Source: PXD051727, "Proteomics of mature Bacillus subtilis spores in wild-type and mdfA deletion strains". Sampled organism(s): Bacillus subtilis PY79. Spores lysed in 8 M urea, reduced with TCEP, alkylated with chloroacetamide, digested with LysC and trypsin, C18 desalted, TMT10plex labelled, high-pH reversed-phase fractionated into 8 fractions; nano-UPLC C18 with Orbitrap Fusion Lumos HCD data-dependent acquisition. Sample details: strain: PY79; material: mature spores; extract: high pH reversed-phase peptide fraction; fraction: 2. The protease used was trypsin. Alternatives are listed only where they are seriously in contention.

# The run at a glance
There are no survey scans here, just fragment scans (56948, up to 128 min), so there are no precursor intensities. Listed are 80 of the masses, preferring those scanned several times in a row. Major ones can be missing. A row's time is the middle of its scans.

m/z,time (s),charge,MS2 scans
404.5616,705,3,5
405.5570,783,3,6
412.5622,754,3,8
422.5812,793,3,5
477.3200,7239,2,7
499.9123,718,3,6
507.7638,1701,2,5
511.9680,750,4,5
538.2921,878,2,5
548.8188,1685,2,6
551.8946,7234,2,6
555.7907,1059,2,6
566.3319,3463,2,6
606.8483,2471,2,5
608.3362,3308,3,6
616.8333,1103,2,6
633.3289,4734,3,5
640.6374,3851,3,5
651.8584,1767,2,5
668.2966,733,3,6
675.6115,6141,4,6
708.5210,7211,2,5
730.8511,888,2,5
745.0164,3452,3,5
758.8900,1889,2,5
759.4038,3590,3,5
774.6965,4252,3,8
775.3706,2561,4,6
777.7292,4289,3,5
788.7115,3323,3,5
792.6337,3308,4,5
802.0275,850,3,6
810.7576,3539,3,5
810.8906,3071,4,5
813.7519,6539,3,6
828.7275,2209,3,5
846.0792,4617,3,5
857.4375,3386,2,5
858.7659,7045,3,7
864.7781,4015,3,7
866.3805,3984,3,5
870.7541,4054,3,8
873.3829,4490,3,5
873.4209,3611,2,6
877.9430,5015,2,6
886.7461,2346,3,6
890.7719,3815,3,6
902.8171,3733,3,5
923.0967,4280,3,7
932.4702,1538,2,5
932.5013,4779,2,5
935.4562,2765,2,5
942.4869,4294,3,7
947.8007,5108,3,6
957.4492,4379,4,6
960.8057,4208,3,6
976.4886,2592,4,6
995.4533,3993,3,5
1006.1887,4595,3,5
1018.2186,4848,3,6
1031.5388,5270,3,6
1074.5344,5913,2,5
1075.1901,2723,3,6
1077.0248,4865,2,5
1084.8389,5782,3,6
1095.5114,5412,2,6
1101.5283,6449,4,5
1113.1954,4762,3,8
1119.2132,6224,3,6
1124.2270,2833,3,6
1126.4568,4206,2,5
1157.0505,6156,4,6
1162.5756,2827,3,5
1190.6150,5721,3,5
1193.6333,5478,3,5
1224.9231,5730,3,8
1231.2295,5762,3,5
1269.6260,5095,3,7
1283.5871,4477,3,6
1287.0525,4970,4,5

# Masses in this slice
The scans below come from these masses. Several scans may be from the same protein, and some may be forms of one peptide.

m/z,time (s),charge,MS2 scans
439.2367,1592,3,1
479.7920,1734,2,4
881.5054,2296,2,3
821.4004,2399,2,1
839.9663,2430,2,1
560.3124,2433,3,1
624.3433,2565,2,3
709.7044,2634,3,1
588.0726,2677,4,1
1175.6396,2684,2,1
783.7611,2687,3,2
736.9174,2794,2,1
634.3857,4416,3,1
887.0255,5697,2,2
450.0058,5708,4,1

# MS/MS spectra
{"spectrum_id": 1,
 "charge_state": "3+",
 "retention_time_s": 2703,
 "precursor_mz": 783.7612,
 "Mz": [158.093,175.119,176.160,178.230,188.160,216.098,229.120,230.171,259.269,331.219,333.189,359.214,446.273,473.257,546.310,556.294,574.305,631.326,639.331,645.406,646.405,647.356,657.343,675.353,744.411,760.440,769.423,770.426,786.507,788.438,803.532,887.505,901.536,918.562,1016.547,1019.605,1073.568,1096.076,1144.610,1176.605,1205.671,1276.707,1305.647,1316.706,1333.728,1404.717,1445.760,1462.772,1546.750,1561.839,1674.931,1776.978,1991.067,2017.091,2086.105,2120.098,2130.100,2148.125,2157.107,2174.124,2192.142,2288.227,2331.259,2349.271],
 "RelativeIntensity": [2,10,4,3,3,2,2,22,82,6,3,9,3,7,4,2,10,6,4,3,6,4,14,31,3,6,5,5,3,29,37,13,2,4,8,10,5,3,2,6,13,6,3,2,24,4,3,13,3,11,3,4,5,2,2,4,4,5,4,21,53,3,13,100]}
Peak assignments:
175.119	y1
333.189	y3
446.273	y4
803.532	y5
918.562	y6
1019.605	y7
1205.671	y9
1276.707	y10
1333.728	y11
1462.772	y12
1561.839	y13
1674.931	y14
1991.067	y17
359.214	b1
473.257	b2
574.305	b3
675.353	b4
788.438	b5
887.505	b6
1016.547	b7
1073.568	b8
1144.610	b9
1546.750	b13
2017.091	b15
158.093	y1-NH3
786.507	y5-NH3
901.536	y6-NH3
1316.706	y11-NH3
556.294	b3-H2O
657.343	b4-H2O
770.426	b5-H2O
2086.105	b16-H2O
331.219	a1
546.310	a3
647.356	a4
760.440	a5
2349.271	parent
216.098	NT internal
229.120	VE internal
230.171	intact tag
Ranking:
1) [+229.1629]-ENTTIVEGAGETDK[+229.1629]ISAR (prob. 99%)
Protein: Chaperonin GroEL (groEL, P28598)

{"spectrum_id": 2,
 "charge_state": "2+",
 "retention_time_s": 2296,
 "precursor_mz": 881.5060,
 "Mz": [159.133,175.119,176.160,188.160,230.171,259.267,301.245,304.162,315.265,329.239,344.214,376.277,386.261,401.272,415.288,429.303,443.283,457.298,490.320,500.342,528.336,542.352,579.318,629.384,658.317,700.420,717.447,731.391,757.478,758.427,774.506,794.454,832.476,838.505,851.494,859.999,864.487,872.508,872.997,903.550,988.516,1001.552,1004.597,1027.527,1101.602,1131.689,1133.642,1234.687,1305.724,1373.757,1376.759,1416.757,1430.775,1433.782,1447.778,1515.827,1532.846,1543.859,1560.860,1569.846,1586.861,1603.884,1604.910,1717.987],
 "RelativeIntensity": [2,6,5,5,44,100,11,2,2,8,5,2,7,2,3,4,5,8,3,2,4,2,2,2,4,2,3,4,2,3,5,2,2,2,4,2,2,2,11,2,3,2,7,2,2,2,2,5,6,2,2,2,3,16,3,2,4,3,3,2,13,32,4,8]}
Peak assignments:
175.119	y1
304.162	y2
774.506	y4
903.550	y5
1004.597	y6
1133.642	y7
1234.687	y8
1305.724	y9
1376.759	y10
1433.782	y11
329.239	b1
386.261	b2
457.298	b3
528.336	b4
629.384	b5
758.427	b6
988.516	b8
1101.602	b9
794.454	b11^2+
757.478	y4-NH3
1416.757	y11-NH3
301.245	a1
429.303	a3
500.342	a4
872.508	parent-H2O^2+
872.997	parent-NH3^2+
230.171	intact tag
Ranking:
1) [+229.1629]-VGAATETELK[+229.1629]ER (prob. 99%)
Protein: Chaperonin GroEL (groEL, P28598)

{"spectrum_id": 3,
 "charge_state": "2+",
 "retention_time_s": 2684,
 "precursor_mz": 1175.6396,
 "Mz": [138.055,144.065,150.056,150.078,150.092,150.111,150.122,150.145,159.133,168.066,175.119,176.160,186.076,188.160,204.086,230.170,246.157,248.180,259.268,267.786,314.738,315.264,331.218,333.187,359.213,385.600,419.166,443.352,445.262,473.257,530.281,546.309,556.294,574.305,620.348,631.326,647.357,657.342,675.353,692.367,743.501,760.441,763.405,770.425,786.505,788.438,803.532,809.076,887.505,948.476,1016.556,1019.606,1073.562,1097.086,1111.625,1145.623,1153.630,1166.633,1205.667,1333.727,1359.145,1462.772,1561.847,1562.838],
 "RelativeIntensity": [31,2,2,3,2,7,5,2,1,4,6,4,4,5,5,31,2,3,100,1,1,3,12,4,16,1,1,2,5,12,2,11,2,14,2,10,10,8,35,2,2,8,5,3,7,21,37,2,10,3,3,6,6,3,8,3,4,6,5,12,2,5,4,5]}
Peak assignments:
175.119	y1
246.157	y2
333.187	y3
803.532	y5
1019.606	y7
1205.667	y9
1333.727	y11
1462.772	y12
1561.847	y13
359.213	b1
473.257	b2
574.305	b3
675.353	b4
788.438	b5
887.505	b6
1016.556	b7
1073.562	b8
786.505	y5-NH3
556.294	b3-H2O
657.342	b4-H2O
770.425	b5-H2O
331.218	a1
445.262	a2
546.309	a3
647.357	a4
760.441	a5
1166.633	parent-NH3^2+
230.170	intact tag
1562.838	y13 iso1
Ranking:
1) [+229.1629]-ENTTIVEGAGETDK[+229.1629]ISAR as its M+1 isotope (prob. 99%)
Protein: Chaperonin GroEL (groEL, P28598)

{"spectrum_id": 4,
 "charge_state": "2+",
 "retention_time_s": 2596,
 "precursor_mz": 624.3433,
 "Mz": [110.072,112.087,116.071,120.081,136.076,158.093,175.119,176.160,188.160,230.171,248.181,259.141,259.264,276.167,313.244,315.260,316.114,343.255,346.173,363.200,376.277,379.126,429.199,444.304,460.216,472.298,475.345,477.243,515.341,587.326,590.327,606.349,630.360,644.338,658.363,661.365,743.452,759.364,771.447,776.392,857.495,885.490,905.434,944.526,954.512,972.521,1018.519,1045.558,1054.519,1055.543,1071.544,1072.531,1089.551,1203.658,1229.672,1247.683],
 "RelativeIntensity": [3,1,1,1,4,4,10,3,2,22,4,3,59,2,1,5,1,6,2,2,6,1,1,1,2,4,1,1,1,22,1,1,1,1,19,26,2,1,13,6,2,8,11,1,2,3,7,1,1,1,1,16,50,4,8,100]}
Peak assignments:
175.119	y1
276.167	y2
363.200	y3
477.243	y4
590.327	y5
661.365	y6
776.392	y7
905.434	y8
343.255	b1
472.298	b2
587.326	b3
658.363	b4
771.447	b5
885.490	b6
972.521	b7
158.093	y1-NH3
259.141	y2-NH3
346.173	y3-NH3
460.216	y4-NH3
644.338	y6-NH3
759.364	y7-NH3
954.512	b7-H2O
315.260	a1
444.304	a2
743.452	a5
857.495	a6
944.526	a7
1247.683	parent
316.114	EDA internal
429.199	EDAL internal
112.087	imm. R-NH3
230.171	intact tag
Ranking:
1) [+229.1629]-IEDALNSTR (prob. 99%)
Protein: Chaperonin GroEL (groEL, P28598)

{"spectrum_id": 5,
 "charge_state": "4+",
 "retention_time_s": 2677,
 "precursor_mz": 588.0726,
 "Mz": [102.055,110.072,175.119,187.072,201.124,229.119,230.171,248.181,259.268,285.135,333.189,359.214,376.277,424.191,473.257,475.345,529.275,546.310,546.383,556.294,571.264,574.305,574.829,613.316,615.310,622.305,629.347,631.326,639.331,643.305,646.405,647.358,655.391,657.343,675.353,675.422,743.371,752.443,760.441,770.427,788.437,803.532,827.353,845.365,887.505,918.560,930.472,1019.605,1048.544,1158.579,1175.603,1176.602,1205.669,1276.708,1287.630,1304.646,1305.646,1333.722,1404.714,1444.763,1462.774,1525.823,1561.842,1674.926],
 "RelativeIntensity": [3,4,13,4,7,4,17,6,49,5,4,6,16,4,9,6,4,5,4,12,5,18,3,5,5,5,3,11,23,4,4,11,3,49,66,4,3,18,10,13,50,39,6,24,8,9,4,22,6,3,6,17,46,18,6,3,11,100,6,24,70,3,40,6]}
The same neutral mass as scan 1, at another charge and at about the same time. Shared peaks include that scan's y6, y7, y9, y10, y11, y12, y13 and y14.
Peak assignments:
175.119	y1
333.189	y3
803.532	y5
918.560	y6
1019.605	y7
574.829	y8^2+
1205.669	y9
1276.708	y10
1333.722	y11
1462.774	y12
1561.842	y13
1674.926	y14
359.214	b1
473.257	b2
574.305	b3
675.353	b4
788.437	b5
887.505	b6
1444.763	y12-H2O
556.294	b3-H2O
657.343	b4-H2O
770.427	b5-H2O
546.310	a3
647.358	a4
760.441	a5
187.072	EG internal
201.124	IS internal
229.119	VE internal
102.055	imm. E
230.171	intact tag
Ranking:
1) [+229.1629]-ENTTIVEGAGETDK[+229.1629]ISAR (prob. 99%)
Protein: Chaperonin GroEL (groEL, P28598)

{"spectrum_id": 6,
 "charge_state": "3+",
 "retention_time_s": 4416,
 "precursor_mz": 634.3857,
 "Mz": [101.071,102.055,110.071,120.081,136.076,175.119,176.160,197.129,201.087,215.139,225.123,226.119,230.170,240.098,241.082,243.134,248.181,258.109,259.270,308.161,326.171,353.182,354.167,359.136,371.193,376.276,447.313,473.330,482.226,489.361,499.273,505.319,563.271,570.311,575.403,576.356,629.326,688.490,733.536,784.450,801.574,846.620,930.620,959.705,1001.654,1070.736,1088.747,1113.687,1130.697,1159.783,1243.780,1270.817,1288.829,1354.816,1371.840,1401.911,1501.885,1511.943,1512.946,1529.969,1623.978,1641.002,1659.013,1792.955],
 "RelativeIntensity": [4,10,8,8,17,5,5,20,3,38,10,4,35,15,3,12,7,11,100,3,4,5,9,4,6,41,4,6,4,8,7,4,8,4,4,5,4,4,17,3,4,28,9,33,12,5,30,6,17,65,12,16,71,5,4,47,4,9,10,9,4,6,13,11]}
Peak assignments:
376.276	y1
733.536	y2
846.620	y3
959.705	y4
1088.747	y5
1159.783	y6
1288.829	y7
1401.911	y8
1529.969	y9
1659.013	y10
243.134	b2
1070.736	y5-H2O
1270.817	y7-H2O
1512.946	y9-NH3
1641.002	y10-H2O
225.123	b2-H2O
354.167	b3-H2O
482.226	b4-H2O
102.055	a1
215.139	a2
201.087	EA internal
240.098	EQ-H2O internal
258.109	EQ internal
353.182	IEQ-H2O internal
371.193	IEQ internal
101.071	imm. Q
230.170	intact tag
Ranking:
1) EIEQLEAEILK[+229.1629]K[+229.1629] (prob. 99%)
Protein: Uncharacterized protein YckD (yckD, P42402)

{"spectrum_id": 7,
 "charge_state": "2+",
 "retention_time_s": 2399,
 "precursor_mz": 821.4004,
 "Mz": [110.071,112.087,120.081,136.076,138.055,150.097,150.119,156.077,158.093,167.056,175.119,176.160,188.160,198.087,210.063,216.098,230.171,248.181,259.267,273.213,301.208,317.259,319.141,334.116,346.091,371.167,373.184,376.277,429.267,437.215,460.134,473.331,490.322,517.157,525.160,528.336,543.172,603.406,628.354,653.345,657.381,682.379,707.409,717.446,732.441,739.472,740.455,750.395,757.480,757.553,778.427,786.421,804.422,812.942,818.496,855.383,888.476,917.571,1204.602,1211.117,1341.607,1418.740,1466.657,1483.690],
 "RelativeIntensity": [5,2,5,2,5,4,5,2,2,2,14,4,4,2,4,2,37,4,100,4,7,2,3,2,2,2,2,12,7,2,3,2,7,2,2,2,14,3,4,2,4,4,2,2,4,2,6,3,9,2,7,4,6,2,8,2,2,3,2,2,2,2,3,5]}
Peak assignments:
175.119	y1
437.215	y3
855.383	y7
301.208	b1
429.267	b2
528.336	b3
657.381	b4
786.421	b5
1204.602	b9
158.093	y1-NH3
273.213	a1
112.087	imm. R-NH3
120.081	imm. F
230.171	intact tag
Ranking:
1) [+229.1629]-AQVEETTSEFDR as its M+1 isotope (prob. 75%)
2) something unlisted (prob. 25%)
Protein: Chaperonin GroEL (groEL, P28598), if the peptide is right

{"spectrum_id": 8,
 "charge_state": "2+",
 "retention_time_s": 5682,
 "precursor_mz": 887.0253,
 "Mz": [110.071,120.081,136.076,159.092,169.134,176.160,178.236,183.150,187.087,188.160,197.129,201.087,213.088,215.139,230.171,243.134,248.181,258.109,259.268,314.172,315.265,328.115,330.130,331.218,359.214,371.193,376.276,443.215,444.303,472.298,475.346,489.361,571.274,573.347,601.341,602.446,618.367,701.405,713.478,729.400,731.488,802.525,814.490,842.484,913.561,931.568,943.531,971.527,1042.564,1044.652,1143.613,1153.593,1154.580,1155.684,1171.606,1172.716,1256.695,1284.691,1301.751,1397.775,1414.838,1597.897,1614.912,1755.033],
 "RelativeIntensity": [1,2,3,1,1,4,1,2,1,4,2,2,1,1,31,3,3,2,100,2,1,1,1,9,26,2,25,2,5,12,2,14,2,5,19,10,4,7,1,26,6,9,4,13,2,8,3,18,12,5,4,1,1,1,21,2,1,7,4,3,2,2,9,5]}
Peak assignments:
376.276	y1
489.361	y2
602.446	y3
731.488	y4
802.525	y5
931.568	y6
1044.652	y7
1172.716	y8
1301.751	y9
1414.838	y10
359.214	b1
472.298	b2
601.341	b3
729.400	b4
842.484	b5
971.527	b6
1042.564	b7
1171.606	b8
1284.691	b9
1397.775	b10
713.478	y4-H2O
913.561	y6-H2O
1155.684	y8-NH3
1153.593	b8-H2O
1154.580	b8-NH3
331.218	a1
444.303	a2
573.347	a3
701.405	a4
814.490	a5
943.531	a6
1143.613	a8
1256.695	a9
201.087	EA internal
215.139	IE-CO internal
243.134	IE internal
258.109	EQ internal
314.172	LEA internal
330.130	EAE internal
371.193	IEQ internal
443.215	LEAE internal
230.171	intact tag
Ranking:
1) [+229.1629]-EIEQLEAEILK[+229.1629] (prob. 99%)
Protein: Uncharacterized protein YckD (yckD, P42402)

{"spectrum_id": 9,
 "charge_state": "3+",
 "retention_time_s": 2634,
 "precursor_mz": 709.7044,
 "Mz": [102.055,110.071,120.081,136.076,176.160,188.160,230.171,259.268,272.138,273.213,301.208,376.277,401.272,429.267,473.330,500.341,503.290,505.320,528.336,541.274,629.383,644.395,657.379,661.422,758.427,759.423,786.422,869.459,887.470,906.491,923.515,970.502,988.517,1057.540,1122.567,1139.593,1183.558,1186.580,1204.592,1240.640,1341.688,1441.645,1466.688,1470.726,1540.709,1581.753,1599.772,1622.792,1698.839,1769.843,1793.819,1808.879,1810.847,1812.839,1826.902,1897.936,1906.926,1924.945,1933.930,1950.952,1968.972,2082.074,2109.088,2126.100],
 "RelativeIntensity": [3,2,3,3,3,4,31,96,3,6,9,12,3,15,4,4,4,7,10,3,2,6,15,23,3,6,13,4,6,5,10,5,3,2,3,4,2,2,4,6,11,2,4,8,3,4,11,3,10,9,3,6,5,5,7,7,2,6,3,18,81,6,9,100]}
Peak assignments:
376.277	y1
505.320	y2
661.422	y3
923.515	y5
1139.593	y7
1240.640	y8
1341.688	y9
1470.726	y10
1599.772	y11
1698.839	y12
1826.902	y13
301.208	b1
429.267	b2
528.336	b3
657.379	b4
786.422	b5
887.470	b6
988.517	b7
1204.592	b9
1466.688	b11
1622.792	b12
644.395	y3-NH3
759.423	y4-NH3
906.491	y5-NH3
1122.567	y7-NH3
1581.753	y11-H2O
1808.879	y13-H2O
869.459	b6-H2O
970.502	b7-H2O
1057.540	b8-H2O
1186.580	b9-H2O
273.213	a1
401.272	a2
500.341	a3
629.383	a4
758.427	a5
102.055	imm. E
120.081	imm. F
230.171	intact tag
Ranking:
1) [+229.1629]-AQVEETTSEFDREK[+229.1629] (prob. 99%)
Protein: Chaperonin GroEL (groEL, P28598)

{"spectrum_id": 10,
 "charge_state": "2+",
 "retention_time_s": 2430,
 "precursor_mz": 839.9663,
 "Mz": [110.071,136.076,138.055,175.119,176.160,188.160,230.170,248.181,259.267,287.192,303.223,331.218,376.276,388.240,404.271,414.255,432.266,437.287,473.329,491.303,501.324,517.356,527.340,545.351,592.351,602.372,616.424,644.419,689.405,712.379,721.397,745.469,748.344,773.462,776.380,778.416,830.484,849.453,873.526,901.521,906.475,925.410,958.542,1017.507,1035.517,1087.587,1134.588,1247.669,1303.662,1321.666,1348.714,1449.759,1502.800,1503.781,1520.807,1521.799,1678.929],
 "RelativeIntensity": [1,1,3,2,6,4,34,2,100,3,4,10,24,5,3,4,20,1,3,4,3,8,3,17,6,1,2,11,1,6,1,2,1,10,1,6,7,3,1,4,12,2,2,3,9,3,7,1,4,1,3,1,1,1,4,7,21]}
Peak assignments:
376.276	y1
491.303	y2
592.351	y3
721.397	y4
778.416	y5
849.453	y6
906.475	y7
1035.517	y8
1134.588	y9
1247.669	y10
1348.714	y11
331.218	b1
432.266	b2
545.351	b3
644.419	b4
773.462	b5
830.484	b6
901.521	b7
958.542	b8
1087.587	b9
1303.662	b11
1017.507	y8-H2O
414.255	b2-H2O
527.340	b3-H2O
303.223	a1
404.271	a2
517.356	a3
616.424	a4
745.469	a5
873.526	a7
1678.929	parent
230.170	intact tag
Ranking:
1) [+229.1629]-TTIVEGAGETDK[+229.1629] (prob. 99%)
Protein: Chaperonin GroEL (groEL, P28598)

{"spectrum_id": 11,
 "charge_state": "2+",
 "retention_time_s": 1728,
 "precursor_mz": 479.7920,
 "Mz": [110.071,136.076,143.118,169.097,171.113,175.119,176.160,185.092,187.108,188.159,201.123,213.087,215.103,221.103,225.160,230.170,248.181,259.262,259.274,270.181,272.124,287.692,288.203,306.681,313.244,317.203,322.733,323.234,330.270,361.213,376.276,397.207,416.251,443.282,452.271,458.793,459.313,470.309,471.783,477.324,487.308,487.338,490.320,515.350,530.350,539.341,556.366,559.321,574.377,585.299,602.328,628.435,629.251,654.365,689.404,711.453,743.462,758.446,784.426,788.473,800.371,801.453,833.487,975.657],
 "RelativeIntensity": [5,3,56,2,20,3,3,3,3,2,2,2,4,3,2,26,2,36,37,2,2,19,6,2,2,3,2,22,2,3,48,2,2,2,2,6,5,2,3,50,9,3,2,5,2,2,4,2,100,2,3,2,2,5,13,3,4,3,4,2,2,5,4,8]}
Peak assignments:
376.276	y1
477.324	y2
574.377	y3
689.404	y4
788.473	y5
171.113	b2
270.181	b3
459.313	y2-H2O
556.366	y3-H2O
143.118	a2
185.092	DP-CO internal
187.108	VD-CO internal
213.087	DP internal
215.103	VD internal
230.170	intact tag
Ranking:
1) GIVDPTK[+229.1629] (prob. 98%)
Protein: Chaperonin GroEL (groEL, P28598)

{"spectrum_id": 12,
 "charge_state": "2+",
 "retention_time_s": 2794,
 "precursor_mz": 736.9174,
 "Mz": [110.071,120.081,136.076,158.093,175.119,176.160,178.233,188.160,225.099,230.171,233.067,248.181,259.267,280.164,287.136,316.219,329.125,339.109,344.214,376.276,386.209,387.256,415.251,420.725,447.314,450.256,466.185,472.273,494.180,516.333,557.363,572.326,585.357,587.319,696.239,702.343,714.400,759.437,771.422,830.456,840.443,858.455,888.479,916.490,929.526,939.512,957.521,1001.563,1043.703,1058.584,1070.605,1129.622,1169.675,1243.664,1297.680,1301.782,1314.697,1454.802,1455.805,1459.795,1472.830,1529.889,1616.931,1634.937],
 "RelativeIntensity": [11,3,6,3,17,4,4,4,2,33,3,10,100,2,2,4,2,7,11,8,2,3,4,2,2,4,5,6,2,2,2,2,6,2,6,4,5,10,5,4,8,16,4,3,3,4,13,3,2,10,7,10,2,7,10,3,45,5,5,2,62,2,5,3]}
Peak assignments:
175.119	y1
759.437	y7
888.479	y8
1001.563	y9
1058.584	y10
1129.622	y11
344.214	b1
415.251	b2
472.273	b3
585.357	b4
714.400	b5
771.422	b6
858.455	b7
957.521	b8
1070.605	b9
1169.675	b10
158.093	y1-NH3
287.136	y2-NH3
840.443	b7-H2O
939.512	b8-H2O
316.219	a1
387.256	a2
557.363	a4
830.456	a7
929.526	a8
1472.830	parent
230.171	intact tag
Ranking:
1) [+229.1629]-NAGLEGSVIVER (prob. 99%)
Protein: Chaperonin GroEL (groEL, P28598)

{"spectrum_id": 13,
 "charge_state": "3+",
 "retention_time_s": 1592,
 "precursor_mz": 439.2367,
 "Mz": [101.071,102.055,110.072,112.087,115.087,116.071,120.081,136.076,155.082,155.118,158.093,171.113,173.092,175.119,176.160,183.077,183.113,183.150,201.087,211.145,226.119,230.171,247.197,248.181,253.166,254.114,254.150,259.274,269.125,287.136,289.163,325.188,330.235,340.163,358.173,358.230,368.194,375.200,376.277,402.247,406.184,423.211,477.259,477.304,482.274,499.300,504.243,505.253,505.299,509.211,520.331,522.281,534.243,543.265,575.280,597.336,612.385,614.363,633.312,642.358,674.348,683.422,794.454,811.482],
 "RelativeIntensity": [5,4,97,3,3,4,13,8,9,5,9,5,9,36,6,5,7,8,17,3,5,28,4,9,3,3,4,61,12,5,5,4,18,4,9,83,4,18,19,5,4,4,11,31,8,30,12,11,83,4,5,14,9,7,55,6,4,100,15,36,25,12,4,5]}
Peak assignments:
175.119	y1
375.200	y3
504.243	y4
575.280	y5
674.348	y6
358.230	b1
505.299	b2
642.358	b3
158.093	y1-NH3
287.136	y2-NH3
358.173	y3-NH3
794.454	b5-H2O
330.235	a1
477.304	a2
614.363	a3
171.113	VA internal
173.092	AE-CO internal
183.077	AE-H2O internal
201.087	AE internal
101.071	imm. Q
102.055	imm. E
110.072	imm. H
112.087	imm. R-NH3
120.081	imm. F
230.171	intact tag
Ranking:
1) [+229.1629]-QFHVAEAER (prob. 99%)
Protein: Response regulator aspartate phosphatase A (rapA, Q00828)

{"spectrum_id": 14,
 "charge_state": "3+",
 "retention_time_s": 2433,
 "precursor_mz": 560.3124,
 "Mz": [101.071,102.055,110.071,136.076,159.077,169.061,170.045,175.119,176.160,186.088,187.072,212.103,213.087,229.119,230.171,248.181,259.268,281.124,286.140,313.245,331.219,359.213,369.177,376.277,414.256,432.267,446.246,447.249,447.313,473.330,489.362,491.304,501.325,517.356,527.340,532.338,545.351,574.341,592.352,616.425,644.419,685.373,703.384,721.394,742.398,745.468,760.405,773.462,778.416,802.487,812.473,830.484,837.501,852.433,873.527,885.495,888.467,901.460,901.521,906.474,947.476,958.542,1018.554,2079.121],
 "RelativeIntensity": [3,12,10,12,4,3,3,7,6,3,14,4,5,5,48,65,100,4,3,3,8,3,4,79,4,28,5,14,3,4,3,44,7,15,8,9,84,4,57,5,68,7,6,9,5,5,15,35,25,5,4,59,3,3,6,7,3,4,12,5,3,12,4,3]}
Same neutral mass as scan 10, at another charge and at about the same time. Recurring here: that scan's b7, b8, y1, y2, y3, y4, y5 and y7.
Peak assignments:
376.277	y1
491.304	y2
592.352	y3
721.394	y4
778.416	y5
906.474	y7
331.219	b1
432.267	b2
545.351	b3
644.419	b4
773.462	b5
830.484	b6
901.521	b7
958.542	b8
574.341	y3-H2O
703.384	y4-H2O
760.405	y5-H2O
888.467	y7-H2O
414.256	b2-H2O
527.340	b3-H2O
812.473	b6-H2O
517.356	a3
616.425	a4
745.468	a5
802.487	a6
873.527	a7
159.077	EG-CO internal
169.061	EG-H2O internal
186.088	GAG internal
187.072	EG internal
229.119	VE internal
286.140	VEG internal
102.055	imm. E
230.171	intact tag
Ranking:
1) [+229.1629]-TTIVEGAGETDK[+229.1629] (prob. 99%)
Protein: Chaperonin GroEL (groEL, P28598)

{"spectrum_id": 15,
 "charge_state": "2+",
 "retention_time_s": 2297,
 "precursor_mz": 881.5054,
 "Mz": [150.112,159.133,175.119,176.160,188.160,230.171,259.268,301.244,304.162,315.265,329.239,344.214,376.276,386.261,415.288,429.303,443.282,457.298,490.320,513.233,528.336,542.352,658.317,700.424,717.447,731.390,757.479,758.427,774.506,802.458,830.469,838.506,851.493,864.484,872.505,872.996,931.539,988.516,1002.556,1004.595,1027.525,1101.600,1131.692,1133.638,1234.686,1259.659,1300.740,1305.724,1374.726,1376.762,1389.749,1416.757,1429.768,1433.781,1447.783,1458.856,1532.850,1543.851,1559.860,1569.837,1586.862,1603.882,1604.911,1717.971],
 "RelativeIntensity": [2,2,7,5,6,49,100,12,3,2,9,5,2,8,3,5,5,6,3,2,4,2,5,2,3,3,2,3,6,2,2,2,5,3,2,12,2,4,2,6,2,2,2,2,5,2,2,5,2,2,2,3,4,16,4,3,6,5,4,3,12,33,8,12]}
The same precursor as scan 2 and at about the same time. Shared peaks include that scan's y2, y4, y6, y7, y8, y9, y10 and y11.
Peak assignments:
175.119	y1
304.162	y2
774.506	y4
1004.595	y6
1133.638	y7
1234.686	y8
1305.724	y9
1376.762	y10
1433.781	y11
329.239	b1
386.261	b2
457.298	b3
528.336	b4
758.427	b6
988.516	b8
1101.600	b9
1458.856	b10
757.479	y4-NH3
1416.757	y11-NH3
301.244	a1
429.303	a3
872.505	parent-H2O^2+
872.996	parent-NH3^2+
230.171	intact tag
Ranking:
1) [+229.1629]-VGAATETELK[+229.1629]ER (prob. 99%)
Protein: Chaperonin GroEL (groEL, P28598)

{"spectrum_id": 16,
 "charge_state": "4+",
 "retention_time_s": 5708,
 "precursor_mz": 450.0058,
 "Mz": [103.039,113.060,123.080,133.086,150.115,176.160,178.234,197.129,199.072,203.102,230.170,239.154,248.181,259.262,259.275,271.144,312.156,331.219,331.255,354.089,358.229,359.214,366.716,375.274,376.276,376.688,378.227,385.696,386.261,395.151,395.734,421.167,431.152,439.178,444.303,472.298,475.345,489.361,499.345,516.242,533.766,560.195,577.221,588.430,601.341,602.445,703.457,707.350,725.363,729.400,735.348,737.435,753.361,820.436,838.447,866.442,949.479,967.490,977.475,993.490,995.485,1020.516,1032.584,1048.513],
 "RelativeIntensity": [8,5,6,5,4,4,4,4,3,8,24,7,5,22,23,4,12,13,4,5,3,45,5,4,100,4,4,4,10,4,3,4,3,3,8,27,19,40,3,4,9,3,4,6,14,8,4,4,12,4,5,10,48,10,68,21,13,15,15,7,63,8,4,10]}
Against scan 8, this peptide measures about 23.96 Da heavier. Recurring here: scan 8's b1, b2, y1, y2 and y3. Moved by the same mass: scan 8's b4 to 753.361, b5 to 866.442, b6 to 995.485.
Peak assignments:
376.276	y1
489.361	y2
602.445	y3
359.214	b1
472.298	b2
753.361	b4
866.442	b5
995.485	b6
735.348	b4-H2O
977.475	b6-H2O
1048.513	b7-H2O
331.219	a1
444.303	a2
725.363	a4
838.447	a5
967.490	a6
395.151	IE[+23.9581]Q internal
230.170	intact tag
Ranking:
1) [+229.1629]-EIEQLEAEILK[+229.1629] with an aluminium ion in place of three protons (+23.958 Da) (unlocalised) (prob. 90%)
Protein: Uncharacterized protein YckD (yckD, P42402)

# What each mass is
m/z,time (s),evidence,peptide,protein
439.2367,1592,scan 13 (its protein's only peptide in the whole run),[+229.1629]-QFHVAEAER,rapA (rests on one peptide)
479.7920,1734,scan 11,GIVDPTK[+229.1629],groEL
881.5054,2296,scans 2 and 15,[+229.1629]-VGAATETELK[+229.1629]ER,groEL
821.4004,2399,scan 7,[+229.1629]-AQVEETTSEFDR as its M+1 isotope (uncertain),"groEL, if the peptide is right"
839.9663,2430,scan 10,[+229.1629]-TTIVEGAGETDK[+229.1629],groEL
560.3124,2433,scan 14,[+229.1629]-TTIVEGAGETDK[+229.1629],groEL
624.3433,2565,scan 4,[+229.1629]-IEDALNSTR,groEL
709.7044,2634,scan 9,[+229.1629]-AQVEETTSEFDREK[+229.1629],groEL
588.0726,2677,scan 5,[+229.1629]-ENTTIVEGAGETDK[+229.1629]ISAR,groEL
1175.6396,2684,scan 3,[+229.1629]-ENTTIVEGAGETDK[+229.1629]ISAR as its M+1 isotope,groEL
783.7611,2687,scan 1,[+229.1629]-ENTTIVEGAGETDK[+229.1629]ISAR,groEL
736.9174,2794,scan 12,[+229.1629]-NAGLEGSVIVER,groEL
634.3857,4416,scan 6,EIEQLEAEILK[+229.1629]K[+229.1629],yckD
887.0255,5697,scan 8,[+229.1629]-EIEQLEAEILK[+229.1629],yckD
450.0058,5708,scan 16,[+229.1629]-EIEQLEAEILK[+229.1629] + an aluminium ion in place of three protons (+23.958 Da) (site open),yckD

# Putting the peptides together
- Scans 1, 2, 3, 4, 5, 9, 10, 11, 12, 14 and 15: 7 peptides of Chaperonin GroEL (groEL, P28598). These scans cover residues 326-343, 349-362, 379-390, 394-402, 454-465 and 489-495 of its 544 residues. Scan 7 may belong here too.
- Scans 6, 8 and 16: 2 peptides of Uncharacterized protein YckD (yckD, P42402). These scans cover residues 46-57 of its 110 residues.